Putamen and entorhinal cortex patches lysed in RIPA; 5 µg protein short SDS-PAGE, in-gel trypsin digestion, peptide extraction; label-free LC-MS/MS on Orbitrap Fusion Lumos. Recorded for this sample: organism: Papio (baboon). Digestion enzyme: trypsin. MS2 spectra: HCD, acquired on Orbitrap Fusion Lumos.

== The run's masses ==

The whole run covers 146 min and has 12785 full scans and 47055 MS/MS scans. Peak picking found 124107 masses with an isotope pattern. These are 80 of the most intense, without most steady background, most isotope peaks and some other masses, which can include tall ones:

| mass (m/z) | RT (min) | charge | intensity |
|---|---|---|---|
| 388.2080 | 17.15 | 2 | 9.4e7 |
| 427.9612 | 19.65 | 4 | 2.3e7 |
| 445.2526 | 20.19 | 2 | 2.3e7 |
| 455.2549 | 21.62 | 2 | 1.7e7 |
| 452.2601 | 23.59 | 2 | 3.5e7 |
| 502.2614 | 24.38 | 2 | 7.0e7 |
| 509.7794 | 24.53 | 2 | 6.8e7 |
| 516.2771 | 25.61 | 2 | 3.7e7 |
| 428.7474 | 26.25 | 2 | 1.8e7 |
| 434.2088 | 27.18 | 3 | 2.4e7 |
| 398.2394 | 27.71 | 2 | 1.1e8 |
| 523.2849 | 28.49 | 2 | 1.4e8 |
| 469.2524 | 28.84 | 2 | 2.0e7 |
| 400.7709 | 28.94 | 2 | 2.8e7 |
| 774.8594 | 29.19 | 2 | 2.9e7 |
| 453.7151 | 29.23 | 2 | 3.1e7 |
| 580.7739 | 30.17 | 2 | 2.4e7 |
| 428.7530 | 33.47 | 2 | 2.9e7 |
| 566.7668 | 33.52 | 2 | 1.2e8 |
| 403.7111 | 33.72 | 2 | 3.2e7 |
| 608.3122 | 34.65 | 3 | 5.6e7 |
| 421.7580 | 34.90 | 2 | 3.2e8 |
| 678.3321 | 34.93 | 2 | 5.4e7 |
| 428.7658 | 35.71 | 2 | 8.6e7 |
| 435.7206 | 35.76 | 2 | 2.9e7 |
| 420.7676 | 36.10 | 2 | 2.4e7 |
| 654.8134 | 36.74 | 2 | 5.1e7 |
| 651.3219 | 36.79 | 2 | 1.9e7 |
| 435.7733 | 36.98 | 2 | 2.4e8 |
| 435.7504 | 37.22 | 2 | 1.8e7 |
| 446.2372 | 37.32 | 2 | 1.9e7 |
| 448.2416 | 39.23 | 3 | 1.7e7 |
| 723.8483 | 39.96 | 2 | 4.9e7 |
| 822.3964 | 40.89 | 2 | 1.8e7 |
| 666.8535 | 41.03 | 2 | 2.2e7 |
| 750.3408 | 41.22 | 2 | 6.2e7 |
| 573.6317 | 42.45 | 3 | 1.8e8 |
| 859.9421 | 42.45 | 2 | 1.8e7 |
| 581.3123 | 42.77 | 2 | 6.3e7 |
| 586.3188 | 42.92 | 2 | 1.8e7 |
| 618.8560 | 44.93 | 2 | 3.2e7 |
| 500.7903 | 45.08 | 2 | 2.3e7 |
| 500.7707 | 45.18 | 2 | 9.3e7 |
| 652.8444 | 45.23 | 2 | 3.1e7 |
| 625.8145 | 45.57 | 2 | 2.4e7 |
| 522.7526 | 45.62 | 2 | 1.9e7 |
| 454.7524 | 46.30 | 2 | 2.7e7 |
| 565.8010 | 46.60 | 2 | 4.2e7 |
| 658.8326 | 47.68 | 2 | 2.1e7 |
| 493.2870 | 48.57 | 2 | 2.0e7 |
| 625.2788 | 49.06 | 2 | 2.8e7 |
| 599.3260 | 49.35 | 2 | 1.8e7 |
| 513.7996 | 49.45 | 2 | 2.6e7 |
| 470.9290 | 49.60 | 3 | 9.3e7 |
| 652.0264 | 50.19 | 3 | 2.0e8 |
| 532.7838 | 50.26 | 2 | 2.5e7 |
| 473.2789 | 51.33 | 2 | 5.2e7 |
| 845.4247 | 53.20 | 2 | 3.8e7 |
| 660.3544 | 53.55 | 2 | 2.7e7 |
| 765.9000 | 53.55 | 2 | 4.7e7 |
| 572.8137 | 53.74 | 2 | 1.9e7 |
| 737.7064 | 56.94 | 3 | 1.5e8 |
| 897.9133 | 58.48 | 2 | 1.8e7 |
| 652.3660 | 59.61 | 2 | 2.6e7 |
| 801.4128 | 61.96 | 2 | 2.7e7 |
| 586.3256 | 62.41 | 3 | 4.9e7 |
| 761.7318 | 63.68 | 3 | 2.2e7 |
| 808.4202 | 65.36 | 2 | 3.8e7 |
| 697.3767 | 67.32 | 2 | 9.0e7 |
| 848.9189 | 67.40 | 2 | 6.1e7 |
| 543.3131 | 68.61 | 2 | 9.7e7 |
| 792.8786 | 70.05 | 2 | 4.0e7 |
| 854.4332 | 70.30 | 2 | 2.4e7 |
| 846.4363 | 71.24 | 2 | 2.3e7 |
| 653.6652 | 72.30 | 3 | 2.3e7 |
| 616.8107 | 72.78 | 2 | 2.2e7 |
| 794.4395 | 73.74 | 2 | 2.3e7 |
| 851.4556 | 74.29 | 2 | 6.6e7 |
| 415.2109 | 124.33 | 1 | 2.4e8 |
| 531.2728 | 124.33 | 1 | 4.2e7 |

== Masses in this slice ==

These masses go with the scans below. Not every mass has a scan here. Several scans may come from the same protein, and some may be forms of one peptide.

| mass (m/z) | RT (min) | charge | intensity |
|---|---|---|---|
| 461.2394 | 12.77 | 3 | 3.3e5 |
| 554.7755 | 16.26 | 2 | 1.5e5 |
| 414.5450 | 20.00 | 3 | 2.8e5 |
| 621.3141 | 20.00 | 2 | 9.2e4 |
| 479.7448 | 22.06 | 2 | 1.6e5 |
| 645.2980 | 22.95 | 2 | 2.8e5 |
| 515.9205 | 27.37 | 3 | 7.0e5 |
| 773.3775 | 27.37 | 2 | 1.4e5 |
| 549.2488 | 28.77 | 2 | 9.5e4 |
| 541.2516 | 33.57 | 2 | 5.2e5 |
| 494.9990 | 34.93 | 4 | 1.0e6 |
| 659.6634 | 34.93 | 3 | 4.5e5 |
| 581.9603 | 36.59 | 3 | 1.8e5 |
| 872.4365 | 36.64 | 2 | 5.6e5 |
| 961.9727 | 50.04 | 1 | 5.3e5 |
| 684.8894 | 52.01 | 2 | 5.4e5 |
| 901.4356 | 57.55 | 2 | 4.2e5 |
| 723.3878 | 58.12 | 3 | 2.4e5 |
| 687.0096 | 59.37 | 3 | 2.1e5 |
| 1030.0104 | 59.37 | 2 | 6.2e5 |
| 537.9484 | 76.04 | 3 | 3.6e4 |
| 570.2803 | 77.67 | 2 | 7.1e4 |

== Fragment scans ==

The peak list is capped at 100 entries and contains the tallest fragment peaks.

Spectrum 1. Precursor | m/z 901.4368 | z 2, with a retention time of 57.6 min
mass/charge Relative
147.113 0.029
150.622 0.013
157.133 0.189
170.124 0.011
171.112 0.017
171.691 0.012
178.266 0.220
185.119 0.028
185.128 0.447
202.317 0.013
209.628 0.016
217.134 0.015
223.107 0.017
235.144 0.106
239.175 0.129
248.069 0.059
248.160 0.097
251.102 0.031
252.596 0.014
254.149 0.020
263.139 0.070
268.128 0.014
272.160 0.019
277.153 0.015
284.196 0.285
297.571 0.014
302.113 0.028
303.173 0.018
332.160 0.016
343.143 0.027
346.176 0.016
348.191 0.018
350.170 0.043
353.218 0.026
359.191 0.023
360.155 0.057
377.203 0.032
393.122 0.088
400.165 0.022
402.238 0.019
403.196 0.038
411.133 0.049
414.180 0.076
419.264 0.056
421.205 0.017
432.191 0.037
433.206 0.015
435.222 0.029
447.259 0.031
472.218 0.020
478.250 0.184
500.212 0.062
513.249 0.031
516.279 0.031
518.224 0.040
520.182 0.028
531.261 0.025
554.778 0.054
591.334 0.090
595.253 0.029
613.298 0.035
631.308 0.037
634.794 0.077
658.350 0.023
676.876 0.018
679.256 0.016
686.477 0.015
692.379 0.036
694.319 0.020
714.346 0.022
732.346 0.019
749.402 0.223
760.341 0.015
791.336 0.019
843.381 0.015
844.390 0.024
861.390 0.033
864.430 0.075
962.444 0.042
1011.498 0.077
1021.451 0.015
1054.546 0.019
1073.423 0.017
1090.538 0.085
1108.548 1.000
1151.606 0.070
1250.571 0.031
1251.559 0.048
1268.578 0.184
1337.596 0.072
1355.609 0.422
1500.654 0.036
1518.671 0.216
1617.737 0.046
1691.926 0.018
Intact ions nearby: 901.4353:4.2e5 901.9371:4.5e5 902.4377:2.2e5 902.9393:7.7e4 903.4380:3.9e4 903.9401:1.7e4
Peptide: IAVYSC(+57.02)PFDGTITETK (99%)
Ions assigned: y(1) at 147.113 | y(2) at 248.160 | y(3) at 377.203 | y(4) at 478.250 | y(5) at 591.334 | y(6) at 692.379 | y(7) at 749.402 | y(8) at 864.430 | y(9) at 1011.498 | y(10) at 1108.548 | y(10)++ at 554.778 | y(11) at 1268.578 | y(11)++ at 634.794 | y(12) at 1355.609 | y(13) at 1518.671 | y(14) at 1617.737 | b(2) at 185.128 | b(3) at 284.196 | b(4) at 447.259 | b(6) at 694.319 | y(3)-H2O at 359.191 | y(10)-H2O at 1090.538 | y(11)-H2O at 1250.571 | y(11)-NH3 at 1251.559 | y(12)-H2O at 1337.596 | y(13)-H2O at 1500.654 | b(5)-H2O at 516.279 | a(2) at 157.133 | a(4) at 419.264 | int. AV at 171.112 | int. YS-CO at 223.107 | int. VY-CO at 235.144 | int. SC(+57.02) at 248.069 | int. YS at 251.102 | int. GTI-H2O at 254.149 | int. VY at 263.139 | int. GTI at 272.160 | int. VYS-H2O at 332.160 | int. VYS at 350.170 | int. PFD at 360.155 | int. YSC(+57.02)-H2O at 393.122 | int. YSC(+57.02) at 411.133 | int. AVYS at 421.205 | int. PFDGT at 518.224 | int. C(+57.02)PFD at 520.182 | int. PFDGTI at 631.308

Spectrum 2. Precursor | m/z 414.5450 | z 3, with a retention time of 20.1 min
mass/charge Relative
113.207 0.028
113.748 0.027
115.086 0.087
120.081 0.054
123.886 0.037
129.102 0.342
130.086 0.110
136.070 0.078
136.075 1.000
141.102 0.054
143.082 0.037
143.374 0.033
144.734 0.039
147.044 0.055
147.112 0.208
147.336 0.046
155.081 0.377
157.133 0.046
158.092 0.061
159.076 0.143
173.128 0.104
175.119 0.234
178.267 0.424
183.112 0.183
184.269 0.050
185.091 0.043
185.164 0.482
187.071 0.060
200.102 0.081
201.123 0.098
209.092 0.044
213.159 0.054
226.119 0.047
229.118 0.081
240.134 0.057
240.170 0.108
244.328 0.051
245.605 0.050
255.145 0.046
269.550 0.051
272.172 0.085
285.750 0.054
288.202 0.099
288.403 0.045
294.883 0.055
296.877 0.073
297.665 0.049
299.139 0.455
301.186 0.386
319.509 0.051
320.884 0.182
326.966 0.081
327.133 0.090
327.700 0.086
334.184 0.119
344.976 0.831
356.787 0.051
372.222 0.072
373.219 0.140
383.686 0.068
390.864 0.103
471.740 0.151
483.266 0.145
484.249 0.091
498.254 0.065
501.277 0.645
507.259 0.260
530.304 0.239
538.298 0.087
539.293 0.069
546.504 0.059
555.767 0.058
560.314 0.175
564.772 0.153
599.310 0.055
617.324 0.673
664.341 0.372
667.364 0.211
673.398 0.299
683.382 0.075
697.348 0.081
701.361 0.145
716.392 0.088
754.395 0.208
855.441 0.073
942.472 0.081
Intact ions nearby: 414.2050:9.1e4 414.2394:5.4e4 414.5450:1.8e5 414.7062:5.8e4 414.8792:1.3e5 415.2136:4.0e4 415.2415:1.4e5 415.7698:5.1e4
Peptide: LDASTSHQNLR (99%)
Ions assigned: y(1) at 175.119 | y(2) at 288.202 | y(4) at 530.304 | y(5) at 667.364 | y(5)++ at 334.184 | y(6) at 754.395 | y(7) at 855.441 | y(8) at 942.472 | y(8)++ at 471.740 | y(9)++ at 507.259 | y(10)++ at 564.772 | b(2) at 229.118 | y(1)-NH3 at 158.092 | y(9)-H2O++ at 498.254 | y(10)-H2O++ at 555.767 | a(2) at 201.123

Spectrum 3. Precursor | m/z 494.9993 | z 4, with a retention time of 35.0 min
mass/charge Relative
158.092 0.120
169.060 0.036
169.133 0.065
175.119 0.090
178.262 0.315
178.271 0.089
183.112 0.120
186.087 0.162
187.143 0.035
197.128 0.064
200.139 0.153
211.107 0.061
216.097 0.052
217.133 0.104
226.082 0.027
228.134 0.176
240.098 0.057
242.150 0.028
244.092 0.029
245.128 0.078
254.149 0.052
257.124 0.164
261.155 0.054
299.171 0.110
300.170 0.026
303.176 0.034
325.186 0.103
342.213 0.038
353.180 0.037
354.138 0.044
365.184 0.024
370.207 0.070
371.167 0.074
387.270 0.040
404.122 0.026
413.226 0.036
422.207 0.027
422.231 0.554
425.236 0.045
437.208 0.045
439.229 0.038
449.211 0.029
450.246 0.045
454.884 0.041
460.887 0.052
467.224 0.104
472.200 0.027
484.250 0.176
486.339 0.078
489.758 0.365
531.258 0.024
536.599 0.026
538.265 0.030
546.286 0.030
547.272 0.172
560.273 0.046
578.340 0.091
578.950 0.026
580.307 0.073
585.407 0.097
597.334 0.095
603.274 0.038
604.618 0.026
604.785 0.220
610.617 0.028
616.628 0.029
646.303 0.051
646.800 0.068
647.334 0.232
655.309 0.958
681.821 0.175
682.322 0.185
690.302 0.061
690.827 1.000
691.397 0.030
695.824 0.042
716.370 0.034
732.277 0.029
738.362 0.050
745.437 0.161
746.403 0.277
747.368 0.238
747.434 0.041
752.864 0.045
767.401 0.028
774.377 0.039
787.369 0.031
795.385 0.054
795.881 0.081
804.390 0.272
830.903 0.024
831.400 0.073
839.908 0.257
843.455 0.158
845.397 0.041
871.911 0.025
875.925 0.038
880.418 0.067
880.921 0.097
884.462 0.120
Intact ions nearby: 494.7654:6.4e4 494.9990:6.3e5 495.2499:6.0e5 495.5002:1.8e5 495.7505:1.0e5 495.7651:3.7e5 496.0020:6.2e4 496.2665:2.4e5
Peptide: INAANIATDDERDKFAGR (99%)
Ions assigned: y(1) at 175.119 | y(3) at 303.176 | y(4) at 450.246 | y(5) at 578.340 | y(7)++ at 425.236 | y(8)++ at 489.758 | y(9)++ at 547.272 | y(9)+++ at 365.184 | y(10)++ at 604.785 | y(11)++ at 655.309 | y(11)+++ at 437.208 | y(12)++ at 690.827 | y(12)+++ at 460.887 | y(13)++ at 747.368 | y(14)++ at 804.390 | y(14)+++ at 536.599 | y(15)++ at 839.908 | y(15)+++ at 560.273 | b(2) at 228.134 | b(3) at 299.171 | b(4) at 370.207 | b(5) at 484.250 | b(6) at 597.334 | y(1)-NH3 at 158.092 | y(9)-H2O++ at 538.265 | y(11)-H2O++ at 646.303 | y(11)-NH3++ at 646.800 | y(12)-H2O++ at 681.821 | y(13)-H2O++ at 738.362 | y(14)-H2O++ at 795.385 | y(14)-NH3++ at 795.881 | y(15)-H2O++ at 830.903 | y(15)-NH3++ at 831.400 | b(2)-NH3 at 211.107 | b(4)-NH3 at 353.180 | b(5)-NH3 at 467.224 | b(6)-NH3 at 580.307 | a(2) at 200.139 | a(4) at 342.213 | int. NA at 186.087 | int. NAA at 257.124 | int. NAAN at 371.167 | y(12)-H2O++ isotope at 682.322
Probable co-eluting peptide: FPVTDAVNK [z=2] - b(2) at 245.128 | y(2) at 261.155 | y(5) at 546.286 | y(6) at 647.334 | y(7) at 746.403 | y(8) at 843.455

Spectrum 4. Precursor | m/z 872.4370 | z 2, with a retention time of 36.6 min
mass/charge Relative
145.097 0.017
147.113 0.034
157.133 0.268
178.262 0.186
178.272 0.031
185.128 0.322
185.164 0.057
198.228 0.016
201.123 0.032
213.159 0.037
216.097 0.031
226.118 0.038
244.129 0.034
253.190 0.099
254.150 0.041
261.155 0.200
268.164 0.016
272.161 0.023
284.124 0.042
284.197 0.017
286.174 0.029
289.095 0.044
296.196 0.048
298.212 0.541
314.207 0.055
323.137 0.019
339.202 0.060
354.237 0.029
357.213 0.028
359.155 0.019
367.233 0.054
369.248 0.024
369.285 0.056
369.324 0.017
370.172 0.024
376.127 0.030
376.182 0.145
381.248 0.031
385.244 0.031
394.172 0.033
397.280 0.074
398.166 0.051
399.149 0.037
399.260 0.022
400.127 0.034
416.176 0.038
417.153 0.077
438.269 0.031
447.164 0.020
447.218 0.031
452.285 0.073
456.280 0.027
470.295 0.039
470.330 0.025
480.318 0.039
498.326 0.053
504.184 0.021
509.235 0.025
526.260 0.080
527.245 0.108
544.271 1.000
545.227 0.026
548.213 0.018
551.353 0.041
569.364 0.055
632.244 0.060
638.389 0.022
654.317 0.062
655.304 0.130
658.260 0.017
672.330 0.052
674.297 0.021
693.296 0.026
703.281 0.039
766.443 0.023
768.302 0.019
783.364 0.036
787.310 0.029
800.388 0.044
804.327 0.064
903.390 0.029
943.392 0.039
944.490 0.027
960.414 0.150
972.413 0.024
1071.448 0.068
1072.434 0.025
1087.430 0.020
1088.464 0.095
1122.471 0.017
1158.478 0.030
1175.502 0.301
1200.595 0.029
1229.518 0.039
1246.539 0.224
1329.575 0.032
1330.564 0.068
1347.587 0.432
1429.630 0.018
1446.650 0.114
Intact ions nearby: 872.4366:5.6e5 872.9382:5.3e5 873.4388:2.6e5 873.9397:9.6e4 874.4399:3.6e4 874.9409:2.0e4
Peptide: ALLVTASQC(+57.02)QQPADNK (99%)
Ions assigned: y(1) at 147.113 | y(2) at 261.155 | y(3) at 376.182 | y(4) at 447.218 | y(5) at 544.271 | y(6) at 672.330 | y(7) at 800.388 | y(8) at 960.414 | y(9) at 1088.464 | y(10) at 1175.502 | y(11) at 1246.539 | y(12) at 1347.587 | y(12)++ at 674.297 | y(13) at 1446.650 | b(2) at 185.128 | b(3) at 298.212 | b(4) at 397.280 | b(5) at 498.326 | b(6) at 569.364 | b(9) at 944.490 | b(11) at 1200.595 | y(2)-NH3 at 244.129 | y(3)-NH3 at 359.155 | y(5)-H2O at 526.260 | y(5)-NH3 at 527.245 | y(6)-H2O at 654.317 | y(6)-NH3 at 655.304 | y(7)-NH3 at 783.364 | y(8)-NH3 at 943.392 | y(9)-NH3 at 1071.448 | y(10)-NH3 at 1158.478 | y(11)-NH3 at 1229.518 | y(12)-H2O at 1329.575 | y(12)-NH3 at 1330.564 | y(13)-NH3 at 1429.630 | b(5)-H2O at 480.318 | b(6)-H2O at 551.353 | b(7)-H2O at 638.389 | b(8)-H2O at 766.443 | a(2) at 157.133 | a(4) at 369.285 | a(5) at 470.330 | int. LV-CO at 185.164 | int. VT at 201.123 | int. LV at 213.159 | int. SQ at 216.097 | int. QP at 226.118 | int. VTA-H2O at 254.150 | int. VTA at 272.161 | int. PAD at 284.124 | int. QC(+57.02) at 289.095 | int. LVT-H2O at 296.196 | int. LVT at 314.207 | int. SQC(+57.02) at 376.127 | int. LVTA at 385.244 | int. PADN at 398.166 | int. QC(+57.02)Q at 417.153 | int. ASQC(+57.02) at 447.164 | int. SQC(+57.02)Q at 504.184

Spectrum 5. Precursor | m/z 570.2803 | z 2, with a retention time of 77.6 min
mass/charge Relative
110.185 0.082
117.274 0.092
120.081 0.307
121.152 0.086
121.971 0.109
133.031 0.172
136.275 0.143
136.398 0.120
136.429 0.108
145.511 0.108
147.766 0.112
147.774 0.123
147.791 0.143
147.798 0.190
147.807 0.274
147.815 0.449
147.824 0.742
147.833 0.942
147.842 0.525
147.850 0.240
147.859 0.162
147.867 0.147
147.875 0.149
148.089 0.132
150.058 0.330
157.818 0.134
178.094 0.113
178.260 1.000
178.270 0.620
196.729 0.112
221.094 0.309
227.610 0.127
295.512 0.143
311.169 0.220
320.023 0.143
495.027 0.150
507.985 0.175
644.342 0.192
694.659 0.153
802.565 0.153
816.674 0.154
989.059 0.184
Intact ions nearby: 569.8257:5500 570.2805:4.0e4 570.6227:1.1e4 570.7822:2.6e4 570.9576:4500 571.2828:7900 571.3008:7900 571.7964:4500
Peptide: YGLPVNFQAM (60%)
Ions assigned: y(1) at 150.058 | b(2) at 221.094 | b(6) at 644.342 | immonium F at 120.081

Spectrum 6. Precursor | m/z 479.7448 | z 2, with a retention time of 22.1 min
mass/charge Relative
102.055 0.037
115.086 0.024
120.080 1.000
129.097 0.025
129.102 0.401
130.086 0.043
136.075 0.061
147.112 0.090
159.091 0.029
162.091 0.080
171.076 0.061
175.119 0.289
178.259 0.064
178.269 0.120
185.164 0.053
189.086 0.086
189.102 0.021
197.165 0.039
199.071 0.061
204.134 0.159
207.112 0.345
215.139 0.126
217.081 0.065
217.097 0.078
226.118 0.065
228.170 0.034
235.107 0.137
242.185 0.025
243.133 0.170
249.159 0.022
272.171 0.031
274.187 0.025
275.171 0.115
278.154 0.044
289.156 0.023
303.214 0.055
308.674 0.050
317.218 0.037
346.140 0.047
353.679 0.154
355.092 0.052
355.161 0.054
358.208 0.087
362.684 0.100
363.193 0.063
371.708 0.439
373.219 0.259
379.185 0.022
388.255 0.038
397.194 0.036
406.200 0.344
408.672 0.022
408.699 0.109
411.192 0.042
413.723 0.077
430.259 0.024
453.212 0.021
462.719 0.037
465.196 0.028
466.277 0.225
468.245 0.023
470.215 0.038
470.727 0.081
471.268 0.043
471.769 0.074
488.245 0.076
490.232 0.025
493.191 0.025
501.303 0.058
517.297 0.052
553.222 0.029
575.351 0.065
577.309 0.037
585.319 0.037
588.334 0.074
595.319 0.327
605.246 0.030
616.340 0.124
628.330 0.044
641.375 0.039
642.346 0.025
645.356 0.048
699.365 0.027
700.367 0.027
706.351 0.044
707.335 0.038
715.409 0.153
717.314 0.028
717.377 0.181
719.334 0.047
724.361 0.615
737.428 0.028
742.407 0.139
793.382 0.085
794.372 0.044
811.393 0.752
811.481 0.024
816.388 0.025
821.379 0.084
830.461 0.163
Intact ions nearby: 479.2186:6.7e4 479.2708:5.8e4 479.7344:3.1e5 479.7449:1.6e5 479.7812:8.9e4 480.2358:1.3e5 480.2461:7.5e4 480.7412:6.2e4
Peptide: ESPQEIAGK (99%)
Ions assigned: y(1) at 147.112 | y(2) at 204.134 | y(3) at 275.171 | y(4) at 388.255 | y(5) at 517.297 | y(6) at 645.356 | y(7) at 742.407 | y(7)++ at 371.708 | b(2) at 217.081 | y(1)-H2O at 129.102 | y(1)-NH3 at 130.086 | y(6)-NH3 at 628.330 | y(7)-NH3++ at 363.193 | b(2)-H2O at 199.071 | b(5)-H2O at 553.222 | b(8)-H2O at 794.372 | a(1) at 102.055 | a(2) at 189.086
Probable co-eluting peptide: KIESPSLGK [z=2] - b(2) at 242.185 | y(3) at 317.218 | y(5) at 501.303 | y(6) at 588.334 | b(6) at 642.346 | y(7) at 717.377 | y(8) at 830.461

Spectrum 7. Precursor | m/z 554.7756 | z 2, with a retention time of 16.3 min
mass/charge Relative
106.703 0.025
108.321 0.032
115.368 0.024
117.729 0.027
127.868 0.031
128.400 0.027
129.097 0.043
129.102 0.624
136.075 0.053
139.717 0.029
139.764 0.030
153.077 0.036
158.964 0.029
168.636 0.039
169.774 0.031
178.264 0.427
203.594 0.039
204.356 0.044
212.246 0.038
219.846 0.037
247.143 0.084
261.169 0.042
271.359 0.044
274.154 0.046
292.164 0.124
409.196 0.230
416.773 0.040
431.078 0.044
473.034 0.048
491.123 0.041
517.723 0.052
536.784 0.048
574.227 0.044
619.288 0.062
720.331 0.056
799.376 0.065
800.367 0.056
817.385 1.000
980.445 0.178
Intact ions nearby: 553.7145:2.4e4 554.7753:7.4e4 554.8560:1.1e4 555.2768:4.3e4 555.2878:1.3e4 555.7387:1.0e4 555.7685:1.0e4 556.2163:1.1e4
Peptide: KYPTC(+71.04)NSPK (70%)
Ions assigned: y(5) at 619.288 | y(6) at 720.331 | y(7) at 817.385 | y(7)++ at 409.196 | y(8) at 980.445 | b(2) at 292.164 | y(1)-H2O at 129.102 | y(7)-H2O at 799.376 | y(7)-NH3 at 800.367 | b(2)-H2O at 274.154 | int. PTC(+71.04)NS at 574.227 | immonium Y at 136.075

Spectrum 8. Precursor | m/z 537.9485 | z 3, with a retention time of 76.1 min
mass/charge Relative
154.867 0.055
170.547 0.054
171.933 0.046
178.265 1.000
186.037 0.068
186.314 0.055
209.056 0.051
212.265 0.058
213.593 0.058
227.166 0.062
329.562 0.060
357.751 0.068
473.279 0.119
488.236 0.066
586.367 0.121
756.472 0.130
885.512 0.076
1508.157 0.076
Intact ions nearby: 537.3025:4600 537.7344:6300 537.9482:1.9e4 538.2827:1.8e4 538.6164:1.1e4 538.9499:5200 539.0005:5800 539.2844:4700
Peptide: EQAPDSVEGLLNALR (90%)
Ions assigned: y(4) at 473.279 | y(5) at 586.367 | y(7) at 756.472 | y(8) at 885.512

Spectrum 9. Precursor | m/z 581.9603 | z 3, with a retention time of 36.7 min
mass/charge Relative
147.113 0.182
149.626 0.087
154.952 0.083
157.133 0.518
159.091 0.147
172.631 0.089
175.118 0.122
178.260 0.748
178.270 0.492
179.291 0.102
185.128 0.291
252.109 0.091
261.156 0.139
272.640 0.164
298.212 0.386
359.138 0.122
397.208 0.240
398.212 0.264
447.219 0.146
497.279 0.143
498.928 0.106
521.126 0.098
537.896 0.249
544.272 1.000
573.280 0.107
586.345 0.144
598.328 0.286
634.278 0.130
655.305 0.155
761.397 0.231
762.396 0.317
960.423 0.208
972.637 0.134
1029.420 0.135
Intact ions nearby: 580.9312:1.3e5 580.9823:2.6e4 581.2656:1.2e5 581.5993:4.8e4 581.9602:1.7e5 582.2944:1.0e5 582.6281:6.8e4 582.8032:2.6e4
The same neutral mass as scan 4, in a different charge state and at about the same time. The peaks in common include that scan's b(2), b(3), y(1), y(2), y(4), y(5) and y(8).
Peptide: ALLVTASQC(+57.02)QQPADNK (90%)
Ions assigned: y(1) at 147.113 | y(2) at 261.156 | y(4) at 447.219 | y(5) at 544.272 | y(5)++ at 272.640 | y(8) at 960.423 | b(2) at 185.128 | b(3) at 298.212 | y(6)-NH3 at 655.305 | a(2) at 157.133
Probable co-eluting peptide: LPC(+57.02)TFNSC(+57.02)YTVNHK [z=3] - y(3) at 398.212 | y(4) at 497.279 | y(5) at 598.328 | y(6) at 761.397

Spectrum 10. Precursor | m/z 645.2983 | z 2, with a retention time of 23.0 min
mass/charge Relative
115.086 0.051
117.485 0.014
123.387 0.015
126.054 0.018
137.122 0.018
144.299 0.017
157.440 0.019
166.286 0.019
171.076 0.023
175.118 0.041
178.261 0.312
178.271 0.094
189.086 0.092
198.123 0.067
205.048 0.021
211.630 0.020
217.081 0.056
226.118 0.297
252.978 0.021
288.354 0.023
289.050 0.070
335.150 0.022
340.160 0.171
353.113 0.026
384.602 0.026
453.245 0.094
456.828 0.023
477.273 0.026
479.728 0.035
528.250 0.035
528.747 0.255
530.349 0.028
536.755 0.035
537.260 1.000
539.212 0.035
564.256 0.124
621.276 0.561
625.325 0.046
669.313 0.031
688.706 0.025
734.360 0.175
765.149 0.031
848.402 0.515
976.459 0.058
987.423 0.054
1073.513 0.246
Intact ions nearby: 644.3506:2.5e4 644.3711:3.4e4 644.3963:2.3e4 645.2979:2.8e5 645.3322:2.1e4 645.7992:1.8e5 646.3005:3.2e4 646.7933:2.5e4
Peptide: SEPQNLGGTAC(+57.02)R (99%)
Ions assigned: y(1) at 175.118 | y(2) at 335.150 | y(5) at 564.256 | y(6) at 621.276 | y(7) at 734.360 | y(8) at 848.402 | y(9) at 976.459 | y(10) at 1073.513 | y(10)++ at 537.260 | b(2) at 217.081 | b(6) at 669.313 | y(9)-H2O++ at 479.728 | y(10)-H2O++ at 528.250 | y(10)-NH3++ at 528.747 | b(5)-NH3 at 539.212 | a(2) at 189.086 | int. PQ-CO at 198.123 | int. PQ at 226.118 | int. PQN at 340.160 | int. PQNL at 453.245

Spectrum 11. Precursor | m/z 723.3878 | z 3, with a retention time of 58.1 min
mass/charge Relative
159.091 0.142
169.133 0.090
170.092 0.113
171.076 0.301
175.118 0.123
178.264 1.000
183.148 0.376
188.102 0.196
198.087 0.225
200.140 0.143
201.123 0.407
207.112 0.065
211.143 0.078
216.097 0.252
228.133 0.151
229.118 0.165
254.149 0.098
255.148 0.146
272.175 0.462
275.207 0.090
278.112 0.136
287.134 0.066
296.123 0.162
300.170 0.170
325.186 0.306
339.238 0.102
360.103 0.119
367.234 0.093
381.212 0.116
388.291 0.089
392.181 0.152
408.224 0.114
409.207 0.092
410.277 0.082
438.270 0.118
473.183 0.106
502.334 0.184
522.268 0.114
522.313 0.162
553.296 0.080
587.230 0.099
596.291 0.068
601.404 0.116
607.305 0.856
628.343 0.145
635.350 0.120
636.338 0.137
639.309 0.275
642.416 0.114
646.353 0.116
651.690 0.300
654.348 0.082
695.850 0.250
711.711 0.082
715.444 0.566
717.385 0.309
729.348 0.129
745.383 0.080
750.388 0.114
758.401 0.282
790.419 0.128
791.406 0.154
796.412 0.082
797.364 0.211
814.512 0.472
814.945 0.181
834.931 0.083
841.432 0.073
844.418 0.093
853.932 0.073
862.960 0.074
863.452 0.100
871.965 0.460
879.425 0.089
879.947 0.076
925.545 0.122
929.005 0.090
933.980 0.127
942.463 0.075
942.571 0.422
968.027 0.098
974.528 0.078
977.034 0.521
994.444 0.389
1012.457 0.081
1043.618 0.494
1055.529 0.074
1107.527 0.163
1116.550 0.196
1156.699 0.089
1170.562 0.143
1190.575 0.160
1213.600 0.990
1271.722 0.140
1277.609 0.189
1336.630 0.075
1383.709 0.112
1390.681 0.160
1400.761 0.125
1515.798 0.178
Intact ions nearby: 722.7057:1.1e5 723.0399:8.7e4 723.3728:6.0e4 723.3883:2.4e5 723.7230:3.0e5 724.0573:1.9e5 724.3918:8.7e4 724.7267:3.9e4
Peptide: QSPINIDEDLTQVNVNLKK (99%)
Ions assigned: y(2) at 275.207 | y(3) at 388.291 | y(4) at 502.334 | y(5) at 601.404 | y(6) at 715.444 | y(7) at 814.512 | y(8) at 942.571 | y(9) at 1043.618 | y(9)++ at 522.313 | y(10) at 1156.699 | y(11) at 1271.722 | y(12) at 1400.761 | y(13) at 1515.798 | y(13)++ at 758.401 | y(14)++ at 814.945 | y(15)++ at 871.965 | y(17)++ at 977.034 | y(17)+++ at 651.690 | b(2) at 216.097 | b(9) at 1012.457 | y(8)-NH3 at 925.545 | y(15)-H2O++ at 862.960 | y(15)-NH3++ at 863.452 | y(17)-H2O++ at 968.027 | b(2)-H2O at 198.087 | b(3)-NH3 at 296.123 | b(4)-H2O at 408.224 | b(4)-NH3 at 409.207 | b(5)-H2O at 522.268 | b(6)-H2O at 635.350 | b(6)-NH3 at 636.338 | b(8)-H2O at 879.425 | b(9)-H2O at 994.444 | b(10)-H2O at 1107.527 | b(12)-H2O at 1336.630 | a(2) at 188.102 | precursor-H2O+++ at 717.385 | int. PIN at 325.186 | int. DED at 360.103 | int. PINI at 438.270 | int. IDED at 473.183 | int. PINID at 553.296

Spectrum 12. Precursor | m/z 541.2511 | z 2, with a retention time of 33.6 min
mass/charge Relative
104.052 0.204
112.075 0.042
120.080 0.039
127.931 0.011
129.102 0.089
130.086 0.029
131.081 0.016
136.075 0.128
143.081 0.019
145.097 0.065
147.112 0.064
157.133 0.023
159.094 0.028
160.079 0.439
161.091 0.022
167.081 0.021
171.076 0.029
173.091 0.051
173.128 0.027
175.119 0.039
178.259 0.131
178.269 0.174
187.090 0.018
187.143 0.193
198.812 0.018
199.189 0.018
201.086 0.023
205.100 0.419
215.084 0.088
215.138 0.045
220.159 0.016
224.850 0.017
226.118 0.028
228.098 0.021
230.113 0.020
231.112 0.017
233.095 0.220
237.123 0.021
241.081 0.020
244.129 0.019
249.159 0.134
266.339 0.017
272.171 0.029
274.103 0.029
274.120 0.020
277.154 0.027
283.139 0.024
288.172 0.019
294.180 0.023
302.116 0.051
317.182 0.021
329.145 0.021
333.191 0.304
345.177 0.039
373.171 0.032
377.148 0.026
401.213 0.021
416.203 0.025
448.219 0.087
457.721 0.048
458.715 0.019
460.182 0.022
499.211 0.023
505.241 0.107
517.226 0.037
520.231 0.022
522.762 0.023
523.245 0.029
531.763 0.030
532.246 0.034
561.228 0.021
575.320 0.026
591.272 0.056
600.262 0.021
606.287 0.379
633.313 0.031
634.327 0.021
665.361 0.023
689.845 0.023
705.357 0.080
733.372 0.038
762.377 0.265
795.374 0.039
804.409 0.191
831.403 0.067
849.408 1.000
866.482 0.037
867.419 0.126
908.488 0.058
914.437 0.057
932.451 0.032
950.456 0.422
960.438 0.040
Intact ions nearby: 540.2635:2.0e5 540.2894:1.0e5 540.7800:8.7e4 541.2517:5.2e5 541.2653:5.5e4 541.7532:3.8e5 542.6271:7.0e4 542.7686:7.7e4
Peptide: MTSGVTGDWK (99%)
Ions assigned: y(1) at 147.112 | y(2) at 333.191 | y(3) at 448.219 | y(4) at 505.241 | y(5) at 606.287 | y(6) at 705.357 | y(7) at 762.377 | y(8) at 849.408 | y(9) at 950.456 | b(2) at 233.095 | b(4) at 377.148 | y(1)-H2O at 129.102 | y(1)-NH3 at 130.086 | y(8)-H2O at 831.403 | y(8)-H2O++ at 416.203 | y(9)-H2O at 932.451 | b(2)-H2O at 215.084 | b(3)-H2O at 302.116 | a(2) at 205.100 | precursor-H2O++ at 532.246 | int. SGV-H2O at 226.118 | int. SGV at 244.129 | int. TGD at 274.103 | int. TSGV at 345.177 | int. VTGD at 373.171 | int. TGDW at 460.182 | immonium M at 104.052 | immonium W at 159.094

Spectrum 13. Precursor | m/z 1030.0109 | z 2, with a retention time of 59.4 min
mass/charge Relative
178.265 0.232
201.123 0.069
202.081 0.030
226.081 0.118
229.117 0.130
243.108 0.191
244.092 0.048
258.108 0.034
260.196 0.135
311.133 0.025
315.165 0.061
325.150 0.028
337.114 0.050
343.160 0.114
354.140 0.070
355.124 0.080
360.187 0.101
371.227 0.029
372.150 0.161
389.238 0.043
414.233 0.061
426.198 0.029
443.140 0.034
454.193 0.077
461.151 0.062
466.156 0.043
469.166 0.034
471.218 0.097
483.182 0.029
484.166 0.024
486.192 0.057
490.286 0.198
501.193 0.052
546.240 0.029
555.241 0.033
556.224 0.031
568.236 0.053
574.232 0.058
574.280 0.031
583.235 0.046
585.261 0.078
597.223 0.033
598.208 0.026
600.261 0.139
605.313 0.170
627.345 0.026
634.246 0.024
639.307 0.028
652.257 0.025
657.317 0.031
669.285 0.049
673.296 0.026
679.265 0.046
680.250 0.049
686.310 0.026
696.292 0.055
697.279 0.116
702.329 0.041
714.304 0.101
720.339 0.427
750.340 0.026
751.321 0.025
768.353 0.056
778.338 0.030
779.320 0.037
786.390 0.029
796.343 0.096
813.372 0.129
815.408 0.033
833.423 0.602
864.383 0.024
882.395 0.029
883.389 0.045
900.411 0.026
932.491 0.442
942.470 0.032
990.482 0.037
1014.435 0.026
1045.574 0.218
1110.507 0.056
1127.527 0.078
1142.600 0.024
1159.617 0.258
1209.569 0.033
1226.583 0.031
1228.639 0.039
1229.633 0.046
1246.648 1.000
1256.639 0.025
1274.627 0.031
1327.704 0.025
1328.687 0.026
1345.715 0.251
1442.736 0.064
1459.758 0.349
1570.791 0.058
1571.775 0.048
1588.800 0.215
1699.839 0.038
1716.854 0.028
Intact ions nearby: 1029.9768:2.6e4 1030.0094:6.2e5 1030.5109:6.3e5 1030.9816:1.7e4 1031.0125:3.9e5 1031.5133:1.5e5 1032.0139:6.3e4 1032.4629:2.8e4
Peptide: VENQENVSNLVIDDTELK (99%)
Ions assigned: y(2) at 260.196 | y(3) at 389.238 | y(4) at 490.286 | y(5) at 605.313 | y(6) at 720.339 | y(7) at 833.423 | y(8) at 932.491 | y(9) at 1045.574 | y(10) at 1159.617 | y(11) at 1246.648 | y(12) at 1345.715 | y(13) at 1459.758 | y(14) at 1588.800 | y(15) at 1716.854 | b(2) at 229.117 | b(3) at 343.160 | b(4) at 471.218 | b(5) at 600.261 | b(6) at 714.304 | b(7) at 813.372 | b(8) at 900.411 | b(10) at 1127.527 | y(3)-H2O at 371.227 | y(6)-H2O at 702.329 | y(7)-H2O at 815.408 | y(10)-NH3 at 1142.600 | y(11)-H2O at 1228.639 | y(11)-NH3 at 1229.633 | y(12)-H2O at 1327.704 | y(12)-NH3 at 1328.687 | y(13)-NH3 at 1442.736 | y(14)-H2O at 1570.791 | y(14)-NH3 at 1571.775 | y(14)-NH3++ at 786.390 | y(15)-NH3 at 1699.839 | b(3)-H2O at 325.150 | b(4)-NH3 at 454.193 | b(5)-NH3 at 583.235 | b(6)-H2O at 696.292 | b(6)-NH3 at 697.279 | b(7)-NH3 at 796.343 | b(8)-H2O at 882.395 | b(10)-NH3 at 1110.507 | b(11)-NH3 at 1209.569 | a(2) at 201.123 | a(3) at 315.165 | a(6) at 686.310 | int. SN at 202.081 | int. EN-H2O at 226.081 | int. NQ at 243.108 | int. EN at 244.092 | int. QE at 258.108 | int. ENQ-H2O at 354.140 | int. ENQ at 372.150 | int. VSNL at 414.233 | int. DDTE at 461.151 | int. NQEN at 486.192 | int. ENQE at 501.193

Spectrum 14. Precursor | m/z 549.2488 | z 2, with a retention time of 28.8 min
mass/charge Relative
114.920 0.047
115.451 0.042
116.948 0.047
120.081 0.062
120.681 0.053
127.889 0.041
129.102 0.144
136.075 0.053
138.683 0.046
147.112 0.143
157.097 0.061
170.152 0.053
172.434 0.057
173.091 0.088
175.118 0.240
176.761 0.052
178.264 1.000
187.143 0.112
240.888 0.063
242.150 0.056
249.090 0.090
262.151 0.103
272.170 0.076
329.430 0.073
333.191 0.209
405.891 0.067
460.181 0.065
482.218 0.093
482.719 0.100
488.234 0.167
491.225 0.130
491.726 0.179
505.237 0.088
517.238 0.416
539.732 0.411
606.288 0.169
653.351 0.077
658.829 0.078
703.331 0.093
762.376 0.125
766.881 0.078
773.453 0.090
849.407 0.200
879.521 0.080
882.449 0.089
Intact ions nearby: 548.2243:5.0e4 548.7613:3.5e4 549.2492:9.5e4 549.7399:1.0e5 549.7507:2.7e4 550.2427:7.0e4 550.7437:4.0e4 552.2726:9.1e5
Compared with scan 12, the neutral mass is about 16.00 Da heavier. Recurring here: that scan's y(1), y(2), y(4), y(5), y(7) and y(8). Shifted by that mass: that scan's b(2) to 249.090.
Peptide: M(+15.99)TSGVTGDWK (99%)
Ions assigned: y(1) at 147.112 | y(2) at 333.191 | y(4) at 505.237 | y(5) at 606.288 | y(7) at 762.376 | y(8) at 849.407 | b(2) at 249.090 | y(1)-H2O at 129.102

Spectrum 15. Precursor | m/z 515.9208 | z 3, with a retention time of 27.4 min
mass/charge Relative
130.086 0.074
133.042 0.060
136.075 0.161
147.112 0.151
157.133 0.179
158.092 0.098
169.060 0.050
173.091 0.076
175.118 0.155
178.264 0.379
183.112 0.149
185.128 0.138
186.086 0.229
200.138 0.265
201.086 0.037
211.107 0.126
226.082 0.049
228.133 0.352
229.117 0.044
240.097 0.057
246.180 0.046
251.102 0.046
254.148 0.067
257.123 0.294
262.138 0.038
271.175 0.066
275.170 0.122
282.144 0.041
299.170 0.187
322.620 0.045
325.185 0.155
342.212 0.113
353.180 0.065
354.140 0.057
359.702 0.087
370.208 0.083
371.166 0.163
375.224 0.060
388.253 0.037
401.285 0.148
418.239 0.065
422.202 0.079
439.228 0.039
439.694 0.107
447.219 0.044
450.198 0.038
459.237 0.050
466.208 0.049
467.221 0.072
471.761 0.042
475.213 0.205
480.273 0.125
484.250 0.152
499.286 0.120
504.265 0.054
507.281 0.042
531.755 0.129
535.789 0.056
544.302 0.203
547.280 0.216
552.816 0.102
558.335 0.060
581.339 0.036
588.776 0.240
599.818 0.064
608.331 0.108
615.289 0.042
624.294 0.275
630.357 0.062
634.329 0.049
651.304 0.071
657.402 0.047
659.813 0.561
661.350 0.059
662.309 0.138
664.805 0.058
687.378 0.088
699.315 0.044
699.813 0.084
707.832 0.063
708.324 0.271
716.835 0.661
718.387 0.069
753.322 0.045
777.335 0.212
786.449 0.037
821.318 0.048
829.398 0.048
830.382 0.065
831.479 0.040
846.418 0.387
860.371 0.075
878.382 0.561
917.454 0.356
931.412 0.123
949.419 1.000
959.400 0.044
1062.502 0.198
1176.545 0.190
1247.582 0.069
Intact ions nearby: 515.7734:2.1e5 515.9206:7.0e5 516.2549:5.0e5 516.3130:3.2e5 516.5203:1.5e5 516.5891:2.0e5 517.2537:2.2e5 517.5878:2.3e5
Against scan 3, the neutral mass is about 431.23 Da lighter. Shared peaks include that scan's b(2), b(3), b(4) and b(5). Shifted by that mass, divided by the ion's charge: scan 3's y(5) to 147.112 (y(1) here), y(11)++ to 439.694 (y(7)++ here), y(12)++ to 475.213 (y(8)++ here), y(13)++ to 531.755 (y(9)++ here), y(14)++ to 588.776 (y(10)++ here).
Peptide: INAANIATDDERDK (99%)
Ions assigned: y(1) at 147.112 | y(2) at 262.138 | y(3) at 418.239 | y(4) at 547.280 | y(5) at 662.309 | y(6) at 777.335 | y(7) at 878.382 | y(7)++ at 439.694 | y(8) at 949.419 | y(8)++ at 475.213 | y(9) at 1062.502 | y(9)++ at 531.755 | y(10) at 1176.545 | y(10)++ at 588.776 | y(11) at 1247.582 | y(11)++ at 624.294 | y(12)++ at 659.813 | y(13)++ at 716.835 | b(2) at 228.133 | b(3) at 299.170 | b(4) at 370.208 | b(5) at 484.250 | y(1)-NH3 at 130.086 | y(7)-H2O at 860.371 | y(8)-H2O at 931.412 | y(8)-H2O++ at 466.208 | y(11)-H2O++ at 615.289 | y(12)-NH3++ at 651.304 | y(13)-H2O++ at 707.832 | y(13)-NH3++ at 708.324 | b(2)-NH3 at 211.107 | b(3)-NH3 at 282.144 | b(4)-NH3 at 353.180 | b(5)-NH3 at 467.221 | a(2) at 200.138 | a(3) at 271.175 | a(4) at 342.212 | int. NA-CO at 158.092 | int. AT at 173.091 | int. NA at 186.086 | int. NAA at 257.123 | int. NAAN at 371.166
Probable co-eluting peptide: IAENVEEVK [z=2] - b(2) at 185.128 | y(2) at 246.180 | y(3) at 375.224 | y(4) at 504.265 | y(7) at 846.418 | y(8) at 917.454

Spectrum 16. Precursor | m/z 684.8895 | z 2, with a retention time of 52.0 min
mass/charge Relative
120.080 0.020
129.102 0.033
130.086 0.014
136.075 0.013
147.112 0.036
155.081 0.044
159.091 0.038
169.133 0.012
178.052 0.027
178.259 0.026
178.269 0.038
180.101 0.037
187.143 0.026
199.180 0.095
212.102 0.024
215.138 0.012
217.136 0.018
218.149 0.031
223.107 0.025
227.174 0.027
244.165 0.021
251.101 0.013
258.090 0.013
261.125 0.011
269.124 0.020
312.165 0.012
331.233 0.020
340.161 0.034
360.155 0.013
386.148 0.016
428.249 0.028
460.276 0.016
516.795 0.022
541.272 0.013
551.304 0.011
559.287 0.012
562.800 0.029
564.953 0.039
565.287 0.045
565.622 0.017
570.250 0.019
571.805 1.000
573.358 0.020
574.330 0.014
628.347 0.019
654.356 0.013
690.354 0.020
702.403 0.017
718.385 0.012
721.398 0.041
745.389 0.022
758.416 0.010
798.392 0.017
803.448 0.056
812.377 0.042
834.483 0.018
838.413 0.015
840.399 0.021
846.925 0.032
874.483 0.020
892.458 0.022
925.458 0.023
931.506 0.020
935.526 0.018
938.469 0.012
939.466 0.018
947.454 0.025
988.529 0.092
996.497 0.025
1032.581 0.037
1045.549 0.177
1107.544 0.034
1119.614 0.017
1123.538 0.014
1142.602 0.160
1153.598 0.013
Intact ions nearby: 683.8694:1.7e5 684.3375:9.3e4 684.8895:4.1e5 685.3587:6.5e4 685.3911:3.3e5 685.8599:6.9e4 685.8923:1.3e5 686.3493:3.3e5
Peptide: LLPGGGATEIELAK (99%)
Ions assigned: y(1) at 147.112 | y(2) at 218.149 | y(3) at 331.233 | y(4) at 460.276 | y(5) at 573.358 | y(6) at 702.403 | y(7) at 803.448 | y(8) at 874.483 | y(9) at 931.506 | y(10) at 988.529 | y(11) at 1045.549 | y(12) at 1142.602 | y(12)++ at 571.805 | y(13)++ at 628.347 | b(2) at 227.174 | y(1)-H2O at 129.102 | y(1)-NH3 at 130.086 | y(12)-H2O++ at 562.800 | a(2) at 199.180 | int. PG at 155.081 | int. PGG at 212.102 | int. PGGG at 269.124 | int. PGGGA at 340.161
Probable co-eluting peptide: IM(+15.99)NTFSVMPSPK [z=2] - y(2) at 244.165 | b(2) at 261.125 | y(4) at 428.249 | y(5) at 559.287 | y(7) at 745.389 | y(8) at 892.458 | y(10) at 1107.544

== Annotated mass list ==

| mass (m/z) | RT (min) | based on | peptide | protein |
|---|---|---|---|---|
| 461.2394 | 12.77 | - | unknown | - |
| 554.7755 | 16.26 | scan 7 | KYPTC(+71.04)NSPK (uncertain) | PTPRZ1, if the peptide is right |
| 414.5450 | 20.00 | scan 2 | LDASTSHQNLR | FSD1 |
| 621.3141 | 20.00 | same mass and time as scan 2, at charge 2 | LDASTSHQNLR | FSD1 |
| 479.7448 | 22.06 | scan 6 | ESPQEIAGK | SORD |
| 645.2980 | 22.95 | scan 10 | SEPQNLGGTAC(+57.02)R | RAB5B |
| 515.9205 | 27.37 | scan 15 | INAANIATDDERDK | ATP1B2 |
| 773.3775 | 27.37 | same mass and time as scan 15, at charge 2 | INAANIATDDERDK | ATP1B2 |
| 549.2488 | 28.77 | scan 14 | M(+15.99)TSGVTGDWK | NDUFS1 |
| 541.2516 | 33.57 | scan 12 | MTSGVTGDWK | NDUFS1 |
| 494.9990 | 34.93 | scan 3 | INAANIATDDERDKFAGR | ATP1B2 |
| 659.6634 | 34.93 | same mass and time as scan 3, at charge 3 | INAANIATDDERDKFAGR | ATP1B2 |
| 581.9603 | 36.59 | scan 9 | ALLVTASQC(+57.02)QQPADNK | Adenylyl cyclase-associated protein (A0A096N1K2) |
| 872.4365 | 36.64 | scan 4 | ALLVTASQC(+57.02)QQPADNK | Adenylyl cyclase-associated protein (A0A096N1K2) |
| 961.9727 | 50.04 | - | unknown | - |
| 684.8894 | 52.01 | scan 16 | LLPGGGATEIELAK | CCT8 |
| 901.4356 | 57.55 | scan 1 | IAVYSC(+57.02)PFDGTITETK | CCT8 |
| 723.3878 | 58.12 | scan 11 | QSPINIDEDLTQVNVNLKK | PTPRZ1 |
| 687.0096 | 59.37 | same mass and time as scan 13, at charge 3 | VENQENVSNLVIDDTELK | Adenylyl cyclase-associated protein (A0A096N1K2) |
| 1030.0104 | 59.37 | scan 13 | VENQENVSNLVIDDTELK | Adenylyl cyclase-associated protein (A0A096N1K2) |
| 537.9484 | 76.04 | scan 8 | EQAPDSVEGLLNALR | CYRIA |
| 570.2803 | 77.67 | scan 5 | YGLPVNFQAM (uncertain) | ATP6V1C1, if the peptide is right |

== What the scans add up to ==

- Scans 1 and 16: 2 peptides of T-complex protein 1 subunit theta (CCT8, A0A2I3MWM2, Papio anubis). These scans cover residues 239-254 and 408-421 of its 548 residues.
- Scans 3 and 15: 2 peptides of Sodium/potassium-transporting ATPase subunit beta (ATP1B2, A0A096P2R7, Papio anubis). These scans cover residues 263-280 of its 290 residues.
- Scans 4, 9 and 13: 2 peptides of Adenylyl cyclase-associated protein (A0A096N1K2, Papio anubis). These scans cover residues 85-100 and 290-307 of its 434 residues.